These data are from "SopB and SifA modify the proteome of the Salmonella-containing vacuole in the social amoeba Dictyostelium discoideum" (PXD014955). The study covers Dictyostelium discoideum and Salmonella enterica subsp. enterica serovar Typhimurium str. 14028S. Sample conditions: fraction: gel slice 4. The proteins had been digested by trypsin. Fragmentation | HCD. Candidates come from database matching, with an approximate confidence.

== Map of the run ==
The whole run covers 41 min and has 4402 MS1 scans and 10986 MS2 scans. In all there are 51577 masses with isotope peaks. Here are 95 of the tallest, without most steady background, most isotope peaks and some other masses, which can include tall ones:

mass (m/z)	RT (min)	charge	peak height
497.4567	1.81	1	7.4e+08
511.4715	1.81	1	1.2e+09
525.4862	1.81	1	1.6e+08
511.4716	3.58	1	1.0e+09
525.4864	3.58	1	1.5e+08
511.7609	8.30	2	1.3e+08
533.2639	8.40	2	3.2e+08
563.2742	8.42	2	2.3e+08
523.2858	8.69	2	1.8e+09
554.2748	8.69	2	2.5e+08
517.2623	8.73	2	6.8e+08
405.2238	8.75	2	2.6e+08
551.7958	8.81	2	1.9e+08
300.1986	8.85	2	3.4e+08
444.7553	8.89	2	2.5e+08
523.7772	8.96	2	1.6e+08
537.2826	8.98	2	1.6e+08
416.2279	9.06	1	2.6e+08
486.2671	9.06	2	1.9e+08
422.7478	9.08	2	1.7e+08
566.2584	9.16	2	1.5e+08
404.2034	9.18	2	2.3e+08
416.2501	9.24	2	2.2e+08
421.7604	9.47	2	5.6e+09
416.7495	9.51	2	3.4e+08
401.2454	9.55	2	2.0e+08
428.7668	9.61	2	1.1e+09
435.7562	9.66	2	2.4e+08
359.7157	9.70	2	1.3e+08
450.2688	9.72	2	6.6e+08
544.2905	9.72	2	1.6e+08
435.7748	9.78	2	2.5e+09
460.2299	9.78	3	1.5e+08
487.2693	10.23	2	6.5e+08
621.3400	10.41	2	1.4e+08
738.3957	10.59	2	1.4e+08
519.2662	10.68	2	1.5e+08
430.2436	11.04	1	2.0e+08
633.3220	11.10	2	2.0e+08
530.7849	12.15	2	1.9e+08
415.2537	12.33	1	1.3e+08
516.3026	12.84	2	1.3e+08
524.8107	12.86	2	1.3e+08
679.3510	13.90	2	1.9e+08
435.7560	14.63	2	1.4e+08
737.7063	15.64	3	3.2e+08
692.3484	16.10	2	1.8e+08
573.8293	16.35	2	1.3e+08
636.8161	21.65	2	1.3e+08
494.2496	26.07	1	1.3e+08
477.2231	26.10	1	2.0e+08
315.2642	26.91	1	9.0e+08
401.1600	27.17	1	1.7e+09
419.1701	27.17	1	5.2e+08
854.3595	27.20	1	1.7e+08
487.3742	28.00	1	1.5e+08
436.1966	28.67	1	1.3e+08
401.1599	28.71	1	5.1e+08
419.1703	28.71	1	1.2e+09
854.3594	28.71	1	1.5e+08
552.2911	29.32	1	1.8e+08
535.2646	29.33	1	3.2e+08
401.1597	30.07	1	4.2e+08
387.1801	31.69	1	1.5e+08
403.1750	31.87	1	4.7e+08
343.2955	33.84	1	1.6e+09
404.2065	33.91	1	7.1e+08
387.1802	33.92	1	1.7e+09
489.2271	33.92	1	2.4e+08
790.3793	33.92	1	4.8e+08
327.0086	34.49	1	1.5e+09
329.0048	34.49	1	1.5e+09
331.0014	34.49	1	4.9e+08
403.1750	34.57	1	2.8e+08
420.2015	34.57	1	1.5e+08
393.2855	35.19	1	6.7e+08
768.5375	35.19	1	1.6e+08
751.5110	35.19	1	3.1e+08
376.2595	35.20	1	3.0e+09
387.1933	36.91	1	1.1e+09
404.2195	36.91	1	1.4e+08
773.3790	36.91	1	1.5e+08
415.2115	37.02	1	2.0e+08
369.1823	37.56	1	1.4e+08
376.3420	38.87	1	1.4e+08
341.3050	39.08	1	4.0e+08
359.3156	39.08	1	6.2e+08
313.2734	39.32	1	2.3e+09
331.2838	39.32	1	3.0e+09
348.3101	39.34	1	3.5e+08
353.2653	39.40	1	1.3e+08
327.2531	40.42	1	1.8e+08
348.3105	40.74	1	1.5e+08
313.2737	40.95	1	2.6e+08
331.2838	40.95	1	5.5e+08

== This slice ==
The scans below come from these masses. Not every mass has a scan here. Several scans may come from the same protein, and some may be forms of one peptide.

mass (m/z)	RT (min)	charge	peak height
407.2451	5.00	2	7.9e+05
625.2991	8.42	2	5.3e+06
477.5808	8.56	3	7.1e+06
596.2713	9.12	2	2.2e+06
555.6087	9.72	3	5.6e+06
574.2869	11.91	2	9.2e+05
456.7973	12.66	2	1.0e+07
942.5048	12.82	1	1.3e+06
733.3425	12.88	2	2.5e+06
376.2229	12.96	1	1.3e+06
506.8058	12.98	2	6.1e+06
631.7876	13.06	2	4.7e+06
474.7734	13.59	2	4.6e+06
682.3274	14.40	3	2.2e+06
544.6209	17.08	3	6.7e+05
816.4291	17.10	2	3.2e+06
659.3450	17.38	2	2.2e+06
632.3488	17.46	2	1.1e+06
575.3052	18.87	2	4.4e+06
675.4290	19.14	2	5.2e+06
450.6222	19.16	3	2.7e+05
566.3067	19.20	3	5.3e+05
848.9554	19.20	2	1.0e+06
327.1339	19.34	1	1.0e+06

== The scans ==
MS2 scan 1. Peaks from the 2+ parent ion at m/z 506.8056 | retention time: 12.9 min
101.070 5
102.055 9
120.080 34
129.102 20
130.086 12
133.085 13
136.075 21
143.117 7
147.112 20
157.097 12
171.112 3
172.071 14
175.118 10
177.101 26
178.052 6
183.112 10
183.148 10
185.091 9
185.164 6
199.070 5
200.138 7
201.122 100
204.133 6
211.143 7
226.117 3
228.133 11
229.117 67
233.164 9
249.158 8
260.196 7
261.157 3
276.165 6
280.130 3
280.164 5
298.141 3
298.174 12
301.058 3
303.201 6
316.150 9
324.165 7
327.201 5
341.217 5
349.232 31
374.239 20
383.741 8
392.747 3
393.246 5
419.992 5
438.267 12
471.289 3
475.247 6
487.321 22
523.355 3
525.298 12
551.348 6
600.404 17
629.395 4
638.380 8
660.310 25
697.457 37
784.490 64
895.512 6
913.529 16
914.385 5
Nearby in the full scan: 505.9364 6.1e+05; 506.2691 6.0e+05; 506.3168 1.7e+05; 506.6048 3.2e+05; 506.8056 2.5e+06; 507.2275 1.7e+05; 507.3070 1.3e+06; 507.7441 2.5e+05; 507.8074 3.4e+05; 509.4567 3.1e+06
What each peak is: 147.112 y(1)+, 260.196 y(2)+, 374.239 y(3)+, 487.321 y(4)+, 600.404 y(5)+, 697.457 y(6)+, 349.232 y(6)++, 784.490 y(7)+, 392.747 y(7)++, 913.529 y(8)+, 229.117 b(2)+, 316.150 b(3)+, 129.102 y(1)-H2O+, 130.086 y(1)-NH3+, 383.741 y(7)-H2O++, 895.512 y(8)-H2O+, 298.141 b(3)-H2O+, 201.122 a(2)+, 157.097 int(SP-CO), 183.148 int(PL-CO), 185.091 int(SP), 200.138 int(LN-CO), 211.143 int(PL), 228.133 int(LN), 280.164 int(SPL-H2O), 298.174 int(SPL), 341.217 int(LLN), 438.267 int(PLLN), 551.348 int(PLLNI), 102.055 immonium E
Call: VESPLLNIK [99%]

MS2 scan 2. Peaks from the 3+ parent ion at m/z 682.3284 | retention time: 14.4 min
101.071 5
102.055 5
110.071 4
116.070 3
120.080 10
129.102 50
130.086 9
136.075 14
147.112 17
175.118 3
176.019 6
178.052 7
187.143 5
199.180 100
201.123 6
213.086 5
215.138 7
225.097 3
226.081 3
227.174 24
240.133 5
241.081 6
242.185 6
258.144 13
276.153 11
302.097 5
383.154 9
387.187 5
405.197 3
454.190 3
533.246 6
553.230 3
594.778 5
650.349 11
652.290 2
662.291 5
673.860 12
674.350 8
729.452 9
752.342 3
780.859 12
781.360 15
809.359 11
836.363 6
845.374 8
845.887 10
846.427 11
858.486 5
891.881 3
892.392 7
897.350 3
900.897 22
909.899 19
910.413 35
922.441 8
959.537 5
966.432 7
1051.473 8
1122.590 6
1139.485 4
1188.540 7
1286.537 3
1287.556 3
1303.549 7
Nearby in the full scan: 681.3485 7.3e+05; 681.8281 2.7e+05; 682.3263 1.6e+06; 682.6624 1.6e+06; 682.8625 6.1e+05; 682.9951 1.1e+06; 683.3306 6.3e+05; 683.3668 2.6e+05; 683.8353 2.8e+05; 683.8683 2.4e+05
What each peak is: 147.112 y(1)+, 276.153 y(2)+, 405.197 y(3)+, 533.246 y(4)+, 662.291 y(5)+, 809.359 y(6)+, 922.441 y(7)+, 1051.473 y(8)+, 1188.540 y(9)+, 594.778 y(9)++, 1303.549 y(10)+, 652.290 y(10)++, 752.342 y(12)++, 780.859 y(13)++, 845.374 y(14)++, 909.899 y(15)++, 966.432 y(16)++, 227.174 b(2)+, 129.102 y(1)-H2O+, 130.086 y(1)-NH3+, 258.144 y(2)-H2O+, 387.187 y(3)-H2O+, 1286.537 y(10)-NH3+, 836.363 y(14)-H2O++, 900.897 y(15)-H2O++, 199.180 a(2)+, 201.123 int(SI), 101.071 immonium Q, 102.055 immonium E, 110.071 immonium H, 120.080 immonium F, 781.360 y(13)++ isotope
Call: LIEEGSIDHELFEQEEK [99%]

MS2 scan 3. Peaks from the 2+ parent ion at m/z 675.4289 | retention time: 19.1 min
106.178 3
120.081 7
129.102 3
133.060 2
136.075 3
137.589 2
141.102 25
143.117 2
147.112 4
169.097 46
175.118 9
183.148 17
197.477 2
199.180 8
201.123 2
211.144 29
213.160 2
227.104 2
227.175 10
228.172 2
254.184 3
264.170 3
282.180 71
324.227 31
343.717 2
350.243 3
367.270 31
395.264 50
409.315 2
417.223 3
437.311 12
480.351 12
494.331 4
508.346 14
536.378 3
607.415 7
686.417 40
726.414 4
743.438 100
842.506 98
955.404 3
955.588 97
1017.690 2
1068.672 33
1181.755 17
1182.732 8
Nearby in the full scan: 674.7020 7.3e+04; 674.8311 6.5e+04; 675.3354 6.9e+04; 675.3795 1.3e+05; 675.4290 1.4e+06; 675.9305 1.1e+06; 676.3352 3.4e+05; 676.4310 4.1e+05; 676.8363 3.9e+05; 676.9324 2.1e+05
What each peak is: 175.118 y(1)+, 686.417 y(6)+, 743.438 y(7)+, 842.506 y(8)+, 955.588 y(9)+, 1068.672 y(10)+, 1181.755 y(11)+, 169.097 b(2)+, 282.180 b(3)+, 395.264 b(4)+, 508.346 b(5)+, 607.415 b(6)+, 726.414 y(7)-NH3+, 264.170 b(3)-H2O+, 141.102 a(2)+, 254.184 a(3)+, 367.270 a(4)+, 480.351 a(5)+, 183.148 int(PL-CO), 199.180 int(LI-CO), 201.123 int(SL), 211.144 int(PL), 213.160 int(IV), 227.175 int(LI), 324.227 int(PLI), 437.311 int(PLII), 536.378 int(PLIIV)
Call: APLIIVGPSLLTR [99%]

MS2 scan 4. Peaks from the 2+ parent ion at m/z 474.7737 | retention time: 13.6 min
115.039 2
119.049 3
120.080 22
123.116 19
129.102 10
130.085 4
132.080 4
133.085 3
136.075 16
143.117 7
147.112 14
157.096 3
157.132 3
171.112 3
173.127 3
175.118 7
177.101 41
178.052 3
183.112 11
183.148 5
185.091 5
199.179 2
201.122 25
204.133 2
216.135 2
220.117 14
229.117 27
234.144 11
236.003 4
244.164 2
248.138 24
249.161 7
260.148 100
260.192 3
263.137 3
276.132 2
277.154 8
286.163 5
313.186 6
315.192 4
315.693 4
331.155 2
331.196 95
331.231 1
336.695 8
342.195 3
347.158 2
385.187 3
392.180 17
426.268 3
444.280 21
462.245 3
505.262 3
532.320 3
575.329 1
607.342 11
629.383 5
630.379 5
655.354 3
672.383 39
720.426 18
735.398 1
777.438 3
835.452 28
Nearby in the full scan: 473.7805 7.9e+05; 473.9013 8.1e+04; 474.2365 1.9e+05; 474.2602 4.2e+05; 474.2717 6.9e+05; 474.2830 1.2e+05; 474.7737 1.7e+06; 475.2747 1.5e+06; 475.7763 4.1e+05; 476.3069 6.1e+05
What each peak is: 147.112 y(1)+, 234.144 y(2)+, 331.196 y(3)+, 444.280 y(4)+, 607.342 y(5)+, 720.426 y(6)+, 835.452 y(7)+, 229.117 b(2)+, 505.262 b(4)+, 129.102 y(1)-H2O+, 130.085 y(1)-NH3+, 216.135 y(2)-H2O+, 313.186 y(3)-H2O+, 426.268 y(4)-H2O+, 201.122 a(2)+, 392.180 int(DLY), 136.075 immonium Y
Call: IDLYLPSK [99%]

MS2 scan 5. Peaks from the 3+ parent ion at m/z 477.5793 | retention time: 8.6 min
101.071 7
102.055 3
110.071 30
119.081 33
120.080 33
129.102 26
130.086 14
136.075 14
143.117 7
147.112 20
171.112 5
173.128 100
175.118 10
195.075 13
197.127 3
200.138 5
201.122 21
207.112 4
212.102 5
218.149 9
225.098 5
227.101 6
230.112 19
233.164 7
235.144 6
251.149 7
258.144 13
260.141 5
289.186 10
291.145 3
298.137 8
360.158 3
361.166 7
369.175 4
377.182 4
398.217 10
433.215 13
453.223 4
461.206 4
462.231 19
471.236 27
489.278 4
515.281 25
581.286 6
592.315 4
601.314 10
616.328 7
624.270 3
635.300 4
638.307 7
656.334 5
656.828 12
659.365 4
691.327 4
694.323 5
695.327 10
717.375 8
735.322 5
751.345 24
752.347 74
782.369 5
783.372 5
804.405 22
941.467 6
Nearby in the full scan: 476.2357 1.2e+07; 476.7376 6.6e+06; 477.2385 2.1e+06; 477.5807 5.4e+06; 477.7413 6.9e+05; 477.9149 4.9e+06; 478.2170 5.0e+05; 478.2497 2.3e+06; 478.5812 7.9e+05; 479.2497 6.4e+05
What each peak is: 147.112 y(1)+, 218.149 y(2)+, 289.186 y(3)+, 515.281 y(5)+, 258.144 y(5)++, 616.328 y(6)+, 717.375 y(7)+, 804.405 y(8)+, 941.467 y(9)+, 471.236 y(9)++, 601.314 y(11)++, 230.112 b(2)+, 377.182 b(3)+, 129.102 y(1)-H2O+, 130.086 y(1)-NH3+, 200.138 y(2)-H2O+, 201.122 y(2)-NH3+, 462.231 y(9)-H2O++, 656.334 y(12)-H2O++, 656.828 y(12)-NH3++, 212.102 b(2)-H2O+, 360.158 b(3)-NH3+, 225.098 int(HS), 227.101 int(PE), 251.149 int(LH), 298.137 int(PEA), 369.175 int(PEAA), 398.217 int(FLH), 101.071 immonium Q, 102.055 immonium E, 110.071 immonium H, 120.080 immonium F
Call: TQFLHSTTPEAAK [99%]

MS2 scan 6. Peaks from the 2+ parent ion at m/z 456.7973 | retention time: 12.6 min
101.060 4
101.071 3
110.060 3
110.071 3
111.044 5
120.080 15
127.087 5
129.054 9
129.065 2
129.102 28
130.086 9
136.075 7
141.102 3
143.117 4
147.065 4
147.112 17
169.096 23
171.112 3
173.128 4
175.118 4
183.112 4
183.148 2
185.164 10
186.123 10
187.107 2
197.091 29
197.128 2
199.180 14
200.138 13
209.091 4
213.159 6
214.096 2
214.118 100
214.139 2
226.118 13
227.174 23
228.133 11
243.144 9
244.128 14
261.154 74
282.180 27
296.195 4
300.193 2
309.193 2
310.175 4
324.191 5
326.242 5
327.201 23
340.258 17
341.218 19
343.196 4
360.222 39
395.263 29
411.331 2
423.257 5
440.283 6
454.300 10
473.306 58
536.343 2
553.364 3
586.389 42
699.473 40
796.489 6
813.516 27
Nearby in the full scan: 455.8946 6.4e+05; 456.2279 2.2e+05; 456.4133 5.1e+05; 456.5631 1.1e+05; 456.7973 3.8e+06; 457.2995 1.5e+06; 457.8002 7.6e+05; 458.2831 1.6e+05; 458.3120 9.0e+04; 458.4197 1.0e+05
What each peak is: 147.112 y(1)+, 261.154 y(2)+, 360.222 y(3)+, 473.306 y(4)+, 586.389 y(5)+, 699.473 y(6)+, 813.516 y(7)+, 214.118 b(2)+, 327.201 b(3)+, 440.283 b(4)+, 553.364 b(5)+, 129.102 y(1)-H2O+, 130.086 y(1)-NH3+, 243.144 y(2)-H2O+, 244.128 y(2)-NH3+, 343.196 y(3)-NH3+, 796.489 y(7)-NH3+, 197.091 b(2)-NH3+, 309.193 b(3)-H2O+, 310.175 b(3)-NH3+, 423.257 b(4)-NH3+, 536.343 b(5)-NH3+, 186.123 a(2)+, 185.164 int(LV-CO), 199.180 int(LL-CO), 200.138 int(NL-CO), 213.159 int(LV), 227.174 int(LL), 228.133 int(NL), 326.242 int(LLV), 340.258 int(LLL), 341.218 int(NLL), 454.300 int(NLLL)
Call: VNLLLVNK [99%]

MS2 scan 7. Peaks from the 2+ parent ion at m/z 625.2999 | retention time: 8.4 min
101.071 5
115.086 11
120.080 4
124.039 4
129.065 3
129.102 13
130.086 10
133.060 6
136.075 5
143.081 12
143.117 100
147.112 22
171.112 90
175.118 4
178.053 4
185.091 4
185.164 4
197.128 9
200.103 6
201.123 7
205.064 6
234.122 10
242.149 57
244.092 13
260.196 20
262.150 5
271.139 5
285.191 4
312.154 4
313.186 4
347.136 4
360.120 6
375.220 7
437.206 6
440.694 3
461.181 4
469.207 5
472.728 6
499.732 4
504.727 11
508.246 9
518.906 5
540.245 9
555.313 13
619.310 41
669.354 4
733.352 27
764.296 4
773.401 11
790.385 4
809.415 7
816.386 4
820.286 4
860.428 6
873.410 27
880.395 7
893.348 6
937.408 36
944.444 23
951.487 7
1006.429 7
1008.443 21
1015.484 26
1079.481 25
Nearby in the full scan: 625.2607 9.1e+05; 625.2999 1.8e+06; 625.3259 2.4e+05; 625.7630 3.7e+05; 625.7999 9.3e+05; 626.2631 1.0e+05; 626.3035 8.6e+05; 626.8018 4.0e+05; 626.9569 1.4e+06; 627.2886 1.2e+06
What each peak is: 147.112 y(1)+, 260.196 y(2)+, 375.220 y(3)+, 619.310 y(5)+, 733.352 y(6)+, 880.395 y(7)+, 440.694 y(7)++, 937.408 y(8)+, 469.207 y(8)++, 1008.443 y(9)+, 504.727 y(9)++, 1079.481 y(10)+, 540.245 y(10)++, 171.112 b(2)+, 242.149 b(3)+, 313.186 b(4)+, 129.102 y(1)-H2O+, 130.086 y(1)-NH3+, 555.313 y(5)-CH4SO+, 669.354 y(6)-CH4SO+, 816.386 y(7)-CH4SO+, 873.410 y(8)-CH4SO+, 437.206 y(8)-CH4SO++, 944.444 y(9)-CH4SO+, 472.728 y(9)-CH4SO++, 1015.484 y(10)-CH4SO+, 508.246 y(10)-CH4SO++, 143.117 a(2)+, 285.191 a(4)+, 101.071 int(AG-CO), 115.086 int(AA-CO), 129.065 int(AG), 143.081 int(AA), 200.103 int(AAG), 205.064 int(GM(ox)), 347.136 int(AAGM(ox)), 360.120 int(PM(ox)D)
Call: AVAAGM(ox)NPM(ox)DLK [99%]

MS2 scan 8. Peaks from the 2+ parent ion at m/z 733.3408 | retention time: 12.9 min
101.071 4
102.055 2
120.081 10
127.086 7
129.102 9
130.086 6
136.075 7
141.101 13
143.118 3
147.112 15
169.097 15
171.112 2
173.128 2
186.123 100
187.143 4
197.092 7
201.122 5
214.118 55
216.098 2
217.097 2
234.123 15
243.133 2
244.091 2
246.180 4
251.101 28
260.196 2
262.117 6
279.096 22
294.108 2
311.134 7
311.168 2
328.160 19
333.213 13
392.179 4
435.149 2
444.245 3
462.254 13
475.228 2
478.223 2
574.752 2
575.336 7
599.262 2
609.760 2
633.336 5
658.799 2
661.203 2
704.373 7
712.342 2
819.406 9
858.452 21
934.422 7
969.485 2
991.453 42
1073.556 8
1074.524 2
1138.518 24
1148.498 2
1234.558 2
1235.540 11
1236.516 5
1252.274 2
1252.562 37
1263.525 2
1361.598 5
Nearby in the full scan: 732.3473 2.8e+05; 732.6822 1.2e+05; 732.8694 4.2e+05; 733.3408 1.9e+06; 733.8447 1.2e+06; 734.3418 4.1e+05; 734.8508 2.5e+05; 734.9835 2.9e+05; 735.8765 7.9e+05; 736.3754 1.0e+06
What each peak is: 147.112 y(1)+, 246.180 y(2)+, 333.213 y(3)+, 462.254 y(4)+, 575.336 y(5)+, 704.373 y(6)+, 819.406 y(7)+, 991.453 y(9)+, 1138.518 y(10)+, 1252.562 y(11)+, 214.118 b(2)+, 328.160 b(3)+, 475.228 b(4)+, 129.102 y(1)-H2O+, 130.086 y(1)-NH3+, 444.245 y(4)-H2O+, 1234.558 y(11)-H2O+, 1235.540 y(11)-NH3+, 197.092 b(2)-NH3+, 311.134 b(3)-NH3+, 186.123 a(2)+, 234.123 int(NF-CO), 243.133 int(EI), 262.117 int(NF), 435.149 int(FGDD), 102.055 immonium E, 120.081 immonium F
Call: NVNFGDDEIESVK [99%]

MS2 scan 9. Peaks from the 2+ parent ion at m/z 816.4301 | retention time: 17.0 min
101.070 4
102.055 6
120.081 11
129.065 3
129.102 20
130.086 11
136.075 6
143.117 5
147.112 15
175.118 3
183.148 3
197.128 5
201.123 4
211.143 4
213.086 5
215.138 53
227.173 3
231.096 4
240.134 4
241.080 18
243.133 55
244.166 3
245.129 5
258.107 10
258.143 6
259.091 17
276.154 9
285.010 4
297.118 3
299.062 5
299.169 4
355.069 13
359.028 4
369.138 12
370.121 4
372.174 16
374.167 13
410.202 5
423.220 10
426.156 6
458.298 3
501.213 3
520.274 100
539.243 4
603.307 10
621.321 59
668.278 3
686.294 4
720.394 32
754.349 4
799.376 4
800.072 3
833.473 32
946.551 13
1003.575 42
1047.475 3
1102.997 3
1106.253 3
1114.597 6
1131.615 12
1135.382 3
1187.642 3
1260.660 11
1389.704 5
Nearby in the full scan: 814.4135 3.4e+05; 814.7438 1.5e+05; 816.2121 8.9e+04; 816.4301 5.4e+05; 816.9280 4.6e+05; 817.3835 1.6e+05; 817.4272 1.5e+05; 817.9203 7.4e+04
What each peak is: 147.112 y(1)+, 276.154 y(2)+, 423.220 y(3)+, 520.274 y(4)+, 621.321 y(5)+, 720.394 y(6)+, 833.473 y(7)+, 946.551 y(8)+, 1003.575 y(9)+, 1389.704 y(12)+, 243.133 b(2)+, 372.174 b(3)+, 501.213 b(4)+, 686.294 b(6)+, 799.376 b(7)+, 129.102 y(1)-H2O+, 130.086 y(1)-NH3+, 258.143 y(2)-H2O+, 603.307 y(5)-H2O+, 1114.597 y(10)-NH3+, 668.278 b(6)-H2O+, 215.138 a(2)+, 201.123 int(VT), 227.173 int(LL), 231.096 int(EE-CO), 241.080 int(EE-H2O), 245.129 int(PF), 258.107 int(EQ), 259.091 int(EE), 299.169 int(QGL), 374.167 int(PFE), 101.070 immonium Q, 102.055 immonium E, 120.081 immonium F
Call: LEEEQGLLVTPFEK [99%]

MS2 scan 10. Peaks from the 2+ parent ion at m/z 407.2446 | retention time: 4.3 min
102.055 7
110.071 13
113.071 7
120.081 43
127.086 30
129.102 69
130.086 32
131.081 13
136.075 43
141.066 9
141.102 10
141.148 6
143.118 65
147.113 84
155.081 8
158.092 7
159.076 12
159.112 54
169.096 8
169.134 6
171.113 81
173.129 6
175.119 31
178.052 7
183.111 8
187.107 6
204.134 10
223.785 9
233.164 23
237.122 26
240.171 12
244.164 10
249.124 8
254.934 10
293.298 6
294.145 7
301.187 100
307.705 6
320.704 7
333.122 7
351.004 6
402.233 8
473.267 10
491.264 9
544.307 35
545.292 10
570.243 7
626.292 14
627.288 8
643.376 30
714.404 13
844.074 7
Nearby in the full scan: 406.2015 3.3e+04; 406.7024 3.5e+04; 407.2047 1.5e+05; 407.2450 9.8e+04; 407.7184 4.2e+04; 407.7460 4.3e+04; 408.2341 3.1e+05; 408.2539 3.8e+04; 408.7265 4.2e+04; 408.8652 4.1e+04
What each peak is: 147.113 y(1)+, 204.134 y(2)+, 301.187 y(3)+, 402.233 y(4)+, 473.267 y(5)+, 544.307 y(6)+, 643.376 y(7)+, 171.113 b(2)+, 129.102 y(1)-H2O+, 130.086 y(1)-NH3+, 187.107 y(2)-NH3+, 143.118 a(2)+, 127.086 int(PG-CO), 155.081 int(PG)
Call: VAVAATPGK [99%]

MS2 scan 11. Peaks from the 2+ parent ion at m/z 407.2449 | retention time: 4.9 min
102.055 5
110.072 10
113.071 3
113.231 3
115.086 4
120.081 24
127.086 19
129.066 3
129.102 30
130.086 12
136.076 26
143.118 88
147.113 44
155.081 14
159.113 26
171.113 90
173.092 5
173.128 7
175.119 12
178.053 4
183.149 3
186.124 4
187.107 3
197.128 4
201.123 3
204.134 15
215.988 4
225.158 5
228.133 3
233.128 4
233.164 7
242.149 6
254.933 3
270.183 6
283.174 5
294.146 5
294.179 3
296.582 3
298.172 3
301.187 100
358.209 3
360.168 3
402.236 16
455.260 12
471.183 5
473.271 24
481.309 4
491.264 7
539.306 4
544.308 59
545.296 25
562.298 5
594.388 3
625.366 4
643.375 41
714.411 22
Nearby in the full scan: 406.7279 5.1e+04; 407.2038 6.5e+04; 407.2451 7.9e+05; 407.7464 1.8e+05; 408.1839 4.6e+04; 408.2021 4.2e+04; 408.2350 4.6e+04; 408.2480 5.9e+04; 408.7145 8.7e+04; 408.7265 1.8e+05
Same precursor as scan 10. The peaks in common include that scan's b(2)+, y(1)+, y(2)+, y(3)+, y(4)+, y(5)+, y(6)+ and y(7)+.
What each peak is: 147.113 y(1)+, 204.134 y(2)+, 301.187 y(3)+, 402.236 y(4)+, 473.271 y(5)+, 544.308 y(6)+, 643.375 y(7)+, 714.411 y(8)+, 171.113 b(2)+, 270.183 b(3)+, 129.102 y(1)-H2O+, 130.086 y(1)-NH3+, 186.124 y(2)-H2O+, 187.107 y(2)-NH3+, 283.174 y(3)-H2O+, 455.260 y(5)-H2O+, 228.133 y(5)-H2O++, 625.366 y(7)-H2O+, 143.118 a(2)+, 127.086 int(PG-CO), 155.081 int(PG), 173.092 int(AT), 242.149 int(AVA)
Call: VAVAATPGK [99%]

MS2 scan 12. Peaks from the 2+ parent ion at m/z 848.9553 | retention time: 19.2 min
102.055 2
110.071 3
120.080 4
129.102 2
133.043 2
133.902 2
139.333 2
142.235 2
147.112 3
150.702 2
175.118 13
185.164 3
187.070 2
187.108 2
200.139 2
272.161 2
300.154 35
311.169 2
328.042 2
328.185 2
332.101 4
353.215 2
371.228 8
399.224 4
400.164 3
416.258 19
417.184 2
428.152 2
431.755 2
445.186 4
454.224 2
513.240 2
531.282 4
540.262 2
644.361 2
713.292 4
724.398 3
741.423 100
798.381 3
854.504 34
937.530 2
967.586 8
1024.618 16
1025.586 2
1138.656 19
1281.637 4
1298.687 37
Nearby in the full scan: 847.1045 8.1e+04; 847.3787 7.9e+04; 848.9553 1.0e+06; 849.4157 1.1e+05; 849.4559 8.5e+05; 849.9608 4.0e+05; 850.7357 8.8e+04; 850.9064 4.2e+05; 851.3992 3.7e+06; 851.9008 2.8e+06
What each peak is: 175.118 y(1)+, 416.258 y(3)+, 531.282 y(4)+, 644.361 y(5)+, 741.423 y(6)+, 854.504 y(7)+, 967.586 y(8)+, 1024.618 y(9)+, 1138.656 y(10)+, 1298.687 y(11)+, 187.070 b(2)+, 300.154 b(3)+, 399.224 b(4)+, 1281.637 b(12)+, 724.398 y(6)-NH3+, 713.292 b(7)-NH3+, 272.161 a(3)+, 371.228 a(4)+, 328.185 int(DLV), 332.101 int(C(cam)NG), 445.186 int(C(cam)NGL), 454.224 int(PIDQ), 133.043 immonium C(cam)
Call: ADLVC(cam)NGLLPIDQLR [99%]

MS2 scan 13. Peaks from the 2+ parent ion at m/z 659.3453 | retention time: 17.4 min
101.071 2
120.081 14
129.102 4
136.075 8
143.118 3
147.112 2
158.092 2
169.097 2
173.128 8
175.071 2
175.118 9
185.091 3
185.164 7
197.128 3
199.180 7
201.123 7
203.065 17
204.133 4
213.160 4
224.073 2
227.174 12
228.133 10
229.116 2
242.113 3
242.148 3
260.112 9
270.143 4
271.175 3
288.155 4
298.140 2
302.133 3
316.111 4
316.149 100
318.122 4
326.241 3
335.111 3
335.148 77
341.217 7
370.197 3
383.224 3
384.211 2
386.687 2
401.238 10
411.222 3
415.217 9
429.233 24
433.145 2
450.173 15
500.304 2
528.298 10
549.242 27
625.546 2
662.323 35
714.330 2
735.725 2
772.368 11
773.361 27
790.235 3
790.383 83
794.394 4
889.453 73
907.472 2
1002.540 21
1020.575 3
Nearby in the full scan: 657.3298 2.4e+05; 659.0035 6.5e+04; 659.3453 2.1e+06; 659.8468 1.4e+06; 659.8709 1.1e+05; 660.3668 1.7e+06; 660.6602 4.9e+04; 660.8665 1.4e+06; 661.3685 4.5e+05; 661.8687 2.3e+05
What each peak is: 175.118 y(1)+, 335.148 y(2)+, 450.173 y(3)+, 549.242 y(4)+, 662.323 y(5)+, 790.383 y(6)+, 889.453 y(7)+, 1002.540 y(8)+, 203.065 b(2)+, 316.149 b(3)+, 429.233 b(4)+, 528.298 b(5)+, 158.092 y(1)-NH3+, 318.122 y(2)-NH3+, 433.145 y(3)-NH3+, 772.368 y(6)-H2O+, 773.361 y(6)-NH3+, 386.687 y(6)-H2O++, 298.140 b(3)-H2O+, 411.222 b(4)-H2O+, 175.071 a(2)+, 288.155 a(3)+, 401.238 a(4)+, 500.304 a(5)+, 185.164 int(LV-CO), 199.180 int(LL-CO), 201.123 int(DL-CO), 213.160 int(LV), 227.174 int(LL), 228.133 int(VQ), 229.116 int(DL), 242.148 int(QI), 326.241 int(LLV), 341.217 int(LVQ), 101.071 immonium Q
Call: SDLLVQIVDC(cam)R [99%]

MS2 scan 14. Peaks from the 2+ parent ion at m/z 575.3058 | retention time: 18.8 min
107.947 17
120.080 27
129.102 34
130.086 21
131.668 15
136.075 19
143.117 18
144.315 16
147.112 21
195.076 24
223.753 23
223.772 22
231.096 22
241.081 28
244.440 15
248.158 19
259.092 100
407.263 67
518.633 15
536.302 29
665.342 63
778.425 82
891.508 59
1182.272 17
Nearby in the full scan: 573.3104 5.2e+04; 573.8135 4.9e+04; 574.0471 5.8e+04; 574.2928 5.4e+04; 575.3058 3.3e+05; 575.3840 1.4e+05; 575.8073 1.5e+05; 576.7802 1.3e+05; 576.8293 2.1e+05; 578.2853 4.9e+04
What each peak is: 147.112 y(1)+, 407.263 y(3)+, 536.302 y(4)+, 665.342 y(5)+, 778.425 y(6)+, 891.508 y(7)+, 259.092 b(2)+, 129.102 y(1)-H2O+, 130.086 y(1)-NH3+, 241.081 b(2)-H2O+, 231.096 a(2)+, 120.080 immonium F
Call: EEILEEFLK [99%]

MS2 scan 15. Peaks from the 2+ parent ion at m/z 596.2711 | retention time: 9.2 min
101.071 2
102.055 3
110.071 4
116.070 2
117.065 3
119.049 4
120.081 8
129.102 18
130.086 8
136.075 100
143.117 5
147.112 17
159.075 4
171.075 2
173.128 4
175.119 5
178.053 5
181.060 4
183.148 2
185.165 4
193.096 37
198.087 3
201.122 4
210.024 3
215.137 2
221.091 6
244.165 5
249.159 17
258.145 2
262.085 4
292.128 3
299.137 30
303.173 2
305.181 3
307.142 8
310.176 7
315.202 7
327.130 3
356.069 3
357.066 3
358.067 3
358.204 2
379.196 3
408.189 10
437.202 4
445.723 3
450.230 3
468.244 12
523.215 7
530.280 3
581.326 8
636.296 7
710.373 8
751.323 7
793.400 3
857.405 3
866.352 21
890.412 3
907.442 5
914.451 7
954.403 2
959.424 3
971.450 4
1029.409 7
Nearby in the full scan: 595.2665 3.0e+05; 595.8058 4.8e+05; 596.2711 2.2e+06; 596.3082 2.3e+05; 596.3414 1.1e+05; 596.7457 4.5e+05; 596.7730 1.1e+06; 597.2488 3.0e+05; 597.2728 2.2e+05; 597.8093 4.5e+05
What each peak is: 147.112 y(1)+, 310.176 y(2)+, 468.244 y(4)+, 581.326 y(5)+, 710.373 y(6)+, 857.405 y(7)+, 971.450 y(8)+, 221.091 b(2)+, 129.102 y(1)-H2O+, 130.086 y(1)-NH3+, 450.230 y(4)-H2O+, 193.096 a(2)+, 307.142 a(3)+, 159.075 int(GT), 262.085 int(NM(ox)), 102.055 immonium E, 136.075 immonium Y
Call: GYNM(ox)EIGTYK [99%]

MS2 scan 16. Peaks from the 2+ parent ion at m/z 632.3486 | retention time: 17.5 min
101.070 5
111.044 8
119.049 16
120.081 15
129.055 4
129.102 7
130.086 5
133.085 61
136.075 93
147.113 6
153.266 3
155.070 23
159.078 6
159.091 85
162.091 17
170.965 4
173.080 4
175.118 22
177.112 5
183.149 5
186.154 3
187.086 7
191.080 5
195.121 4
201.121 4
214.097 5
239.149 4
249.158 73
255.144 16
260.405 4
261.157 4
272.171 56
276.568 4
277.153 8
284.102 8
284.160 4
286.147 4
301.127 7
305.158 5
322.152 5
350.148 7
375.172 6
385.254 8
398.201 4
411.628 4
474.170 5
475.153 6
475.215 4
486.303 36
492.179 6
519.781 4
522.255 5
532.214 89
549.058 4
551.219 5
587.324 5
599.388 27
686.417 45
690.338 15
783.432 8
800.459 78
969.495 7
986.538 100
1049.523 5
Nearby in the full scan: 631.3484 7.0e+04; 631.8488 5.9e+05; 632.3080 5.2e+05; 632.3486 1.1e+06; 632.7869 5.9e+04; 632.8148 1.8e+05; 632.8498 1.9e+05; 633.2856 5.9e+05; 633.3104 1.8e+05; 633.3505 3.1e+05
What each peak is: 175.118 y(1)+, 272.171 y(2)+, 385.254 y(3)+, 486.303 y(4)+, 599.388 y(5)+, 686.417 y(6)+, 800.459 y(7)+, 986.538 y(8)+, 277.153 b(2)+, 255.144 y(2)-NH3+, 783.432 y(7)-NH3+, 249.158 a(2)+, 201.121 int(SL), 301.127 int(WN), 322.152 int(YW-CO), 350.148 int(YW), 551.219 int(YWNS), 136.075 immonium Y, 159.091 immonium W
Call: LYWNSLTIPR as its M+1 isotope [99%]

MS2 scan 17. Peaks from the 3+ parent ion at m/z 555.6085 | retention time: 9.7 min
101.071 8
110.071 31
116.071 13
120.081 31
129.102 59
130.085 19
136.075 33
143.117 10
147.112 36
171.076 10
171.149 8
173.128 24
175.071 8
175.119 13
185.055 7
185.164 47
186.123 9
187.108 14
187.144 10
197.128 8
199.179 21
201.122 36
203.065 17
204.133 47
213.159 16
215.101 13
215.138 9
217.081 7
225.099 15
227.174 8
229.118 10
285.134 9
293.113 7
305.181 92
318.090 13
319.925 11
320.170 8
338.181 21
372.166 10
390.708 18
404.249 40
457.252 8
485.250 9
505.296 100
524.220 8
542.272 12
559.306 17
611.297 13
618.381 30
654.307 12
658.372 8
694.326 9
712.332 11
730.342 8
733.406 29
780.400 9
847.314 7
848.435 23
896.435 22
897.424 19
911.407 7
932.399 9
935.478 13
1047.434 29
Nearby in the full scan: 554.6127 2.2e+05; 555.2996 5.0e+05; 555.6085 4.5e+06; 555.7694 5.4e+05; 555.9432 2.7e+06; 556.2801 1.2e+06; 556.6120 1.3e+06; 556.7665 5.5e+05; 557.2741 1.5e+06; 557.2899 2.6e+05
What each peak is: 147.112 y(1)+, 204.133 y(2)+, 305.181 y(3)+, 404.249 y(4)+, 505.296 y(5)+, 618.381 y(6)+, 733.406 y(7)+, 848.435 y(8)+, 201.122 b(2)+, 338.181 b(3)+, 485.250 b(4)+, 542.272 b(5)+, 730.342 b(7)+, 932.399 b(9)+, 1047.434 b(10)+, 524.220 b(10)++, 129.102 y(1)-H2O+, 130.085 y(1)-NH3+, 186.123 y(2)-H2O+, 187.108 y(2)-NH3+, 320.170 b(3)-H2O+, 611.297 b(6)-H2O+, 712.332 b(7)-H2O+, 173.128 a(2)+, 457.252 a(4)+, 175.071 int(SD-CO), 185.055 int(SD-H2O), 187.144 int(LT-CO), 197.128 int(LT-H2O), 203.065 int(SD), 215.138 int(LT), 225.099 int(SH), 229.118 int(DL), 285.134 int(HF), 318.090 int(SDD), 372.166 int(SHF), 110.071 immonium H, 120.081 immonium F
Call: ISHFGSTSDDLTVTGK [99%]

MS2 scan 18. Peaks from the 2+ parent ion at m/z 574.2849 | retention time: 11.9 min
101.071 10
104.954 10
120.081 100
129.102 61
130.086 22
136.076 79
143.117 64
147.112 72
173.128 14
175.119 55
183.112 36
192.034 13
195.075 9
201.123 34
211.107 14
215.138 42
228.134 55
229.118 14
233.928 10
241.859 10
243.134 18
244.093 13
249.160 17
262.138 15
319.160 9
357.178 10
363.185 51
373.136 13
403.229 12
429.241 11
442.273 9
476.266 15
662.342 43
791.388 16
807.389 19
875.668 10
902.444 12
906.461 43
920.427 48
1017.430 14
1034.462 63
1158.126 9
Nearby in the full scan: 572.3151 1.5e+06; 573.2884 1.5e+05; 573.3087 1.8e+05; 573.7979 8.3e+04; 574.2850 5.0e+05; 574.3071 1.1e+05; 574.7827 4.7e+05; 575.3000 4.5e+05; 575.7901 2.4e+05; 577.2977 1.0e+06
What each peak is: 147.112 y(1)+, 262.138 y(2)+, 363.185 y(3)+, 476.266 y(4)+, 662.342 y(5)+, 791.388 y(6)+, 920.427 y(7)+, 1034.462 y(8)+, 228.134 b(2)+, 357.178 b(3)+, 129.102 y(1)-H2O+, 130.086 y(1)-NH3+, 1017.430 y(8)-NH3+, 211.107 b(2)-NH3+, 373.136 int(NEE)
Call: INEEWITDK [99%]

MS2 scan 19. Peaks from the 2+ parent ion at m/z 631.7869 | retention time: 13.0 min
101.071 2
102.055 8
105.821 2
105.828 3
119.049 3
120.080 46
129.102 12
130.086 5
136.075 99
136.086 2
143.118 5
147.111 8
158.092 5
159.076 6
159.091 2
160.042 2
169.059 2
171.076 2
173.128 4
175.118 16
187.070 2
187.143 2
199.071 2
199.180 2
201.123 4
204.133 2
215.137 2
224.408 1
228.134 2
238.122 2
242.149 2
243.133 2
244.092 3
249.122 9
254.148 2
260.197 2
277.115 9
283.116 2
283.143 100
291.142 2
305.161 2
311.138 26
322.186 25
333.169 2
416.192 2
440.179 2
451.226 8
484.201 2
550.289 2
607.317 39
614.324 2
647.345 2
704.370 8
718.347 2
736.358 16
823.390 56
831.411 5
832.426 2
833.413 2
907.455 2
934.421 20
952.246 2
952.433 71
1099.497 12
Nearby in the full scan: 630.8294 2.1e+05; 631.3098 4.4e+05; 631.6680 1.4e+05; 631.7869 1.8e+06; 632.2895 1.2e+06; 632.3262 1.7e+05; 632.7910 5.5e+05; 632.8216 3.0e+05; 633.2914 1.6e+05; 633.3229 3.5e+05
What each peak is: 175.118 y(1)+, 322.186 y(2)+, 451.226 y(3)+, 607.317 y(5)+, 736.358 y(6)+, 823.390 y(7)+, 952.433 y(8)+, 1099.497 y(9)+, 311.138 b(2)+, 440.179 b(3)+, 158.092 y(1)-NH3+, 305.161 y(2)-NH3+, 718.347 y(6)-H2O+, 934.421 y(8)-H2O+, 283.143 a(2)+, 159.076 int(EG-CO), 169.059 int(EG-H2O), 187.070 int(EG), 249.122 int(FE-CO), 277.115 int(FE), 102.055 immonium E, 120.080 immonium F, 136.075 immonium Y
Call: YFESEGVEFR [99%]

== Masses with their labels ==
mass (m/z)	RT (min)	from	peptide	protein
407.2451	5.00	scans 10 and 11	VAVAATPGK	Unclassified GTPase (Q54AQ0)
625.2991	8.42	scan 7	AVAAGM(ox)NPM(ox)DLK	groEL
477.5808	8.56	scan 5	TQFLHSTTPEAAK	Unclassified GTPase (Q54AQ0)
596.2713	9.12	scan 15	GYNM(ox)EIGTYK	nad11
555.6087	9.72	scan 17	ISHFGSTSDDLTVTGK	Unclassified GTPase (Q54AQ0)
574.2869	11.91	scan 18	INEEWITDK	nad11
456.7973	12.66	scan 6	VNLLLVNK	Unclassified GTPase (Q54AQ0)
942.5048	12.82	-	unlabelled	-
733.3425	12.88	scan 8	NVNFGDDEIESVK	nad11
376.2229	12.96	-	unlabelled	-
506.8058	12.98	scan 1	VESPLLNIK	nad11
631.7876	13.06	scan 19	YFESEGVEFR	Unclassified GTPase (Q54AQ0)
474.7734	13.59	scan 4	IDLYLPSK	nad11
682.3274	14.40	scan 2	LIEEGSIDHELFEQEEK	Unclassified GTPase (Q54AQ0)
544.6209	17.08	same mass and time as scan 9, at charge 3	LEEEQGLLVTPFEK	Unclassified GTPase (Q54AQ0)
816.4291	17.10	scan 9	LEEEQGLLVTPFEK	Unclassified GTPase (Q54AQ0)
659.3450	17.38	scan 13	SDLLVQIVDC(cam)R	Unclassified GTPase (Q54AQ0)
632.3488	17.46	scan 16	LYWNSLTIPR as its M+1 isotope	Unclassified GTPase (Q54AQ0)
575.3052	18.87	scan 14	EEILEEFLK	Unclassified GTPase (Q54AQ0)
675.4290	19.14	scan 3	APLIIVGPSLLTR	nad11
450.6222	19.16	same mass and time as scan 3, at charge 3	APLIIVGPSLLTR	nad11
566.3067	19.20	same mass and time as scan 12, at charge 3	ADLVC(cam)NGLLPIDQLR	Unclassified GTPase (Q54AQ0)
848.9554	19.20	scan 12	ADLVC(cam)NGLLPIDQLR	Unclassified GTPase (Q54AQ0)
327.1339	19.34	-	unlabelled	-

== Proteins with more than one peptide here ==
- Scans 1, 3, 4, 8, 15 and 18: 6 peptides of NADH-ubiquinone oxidoreductase 75 kDa subunit (nad11, Q34312). These scans cover residues 178-187, 259-267, 389-397, 400-412, 456-468 and 551-558 of its 688 residues.
- Scans 2, 5, 6, 9, 10, 11, 12, 13, 14, 16, 17 and 19: 11 peptides of Unclassified GTPase (DDB_G0294292, Q54AQ0). These scans cover residues 111-120, 151-164, 179-189, 211-218, 233-242, 262-278, 308-316, 356-364, 395-409, 539-554 and 607-619 of its 674 residues.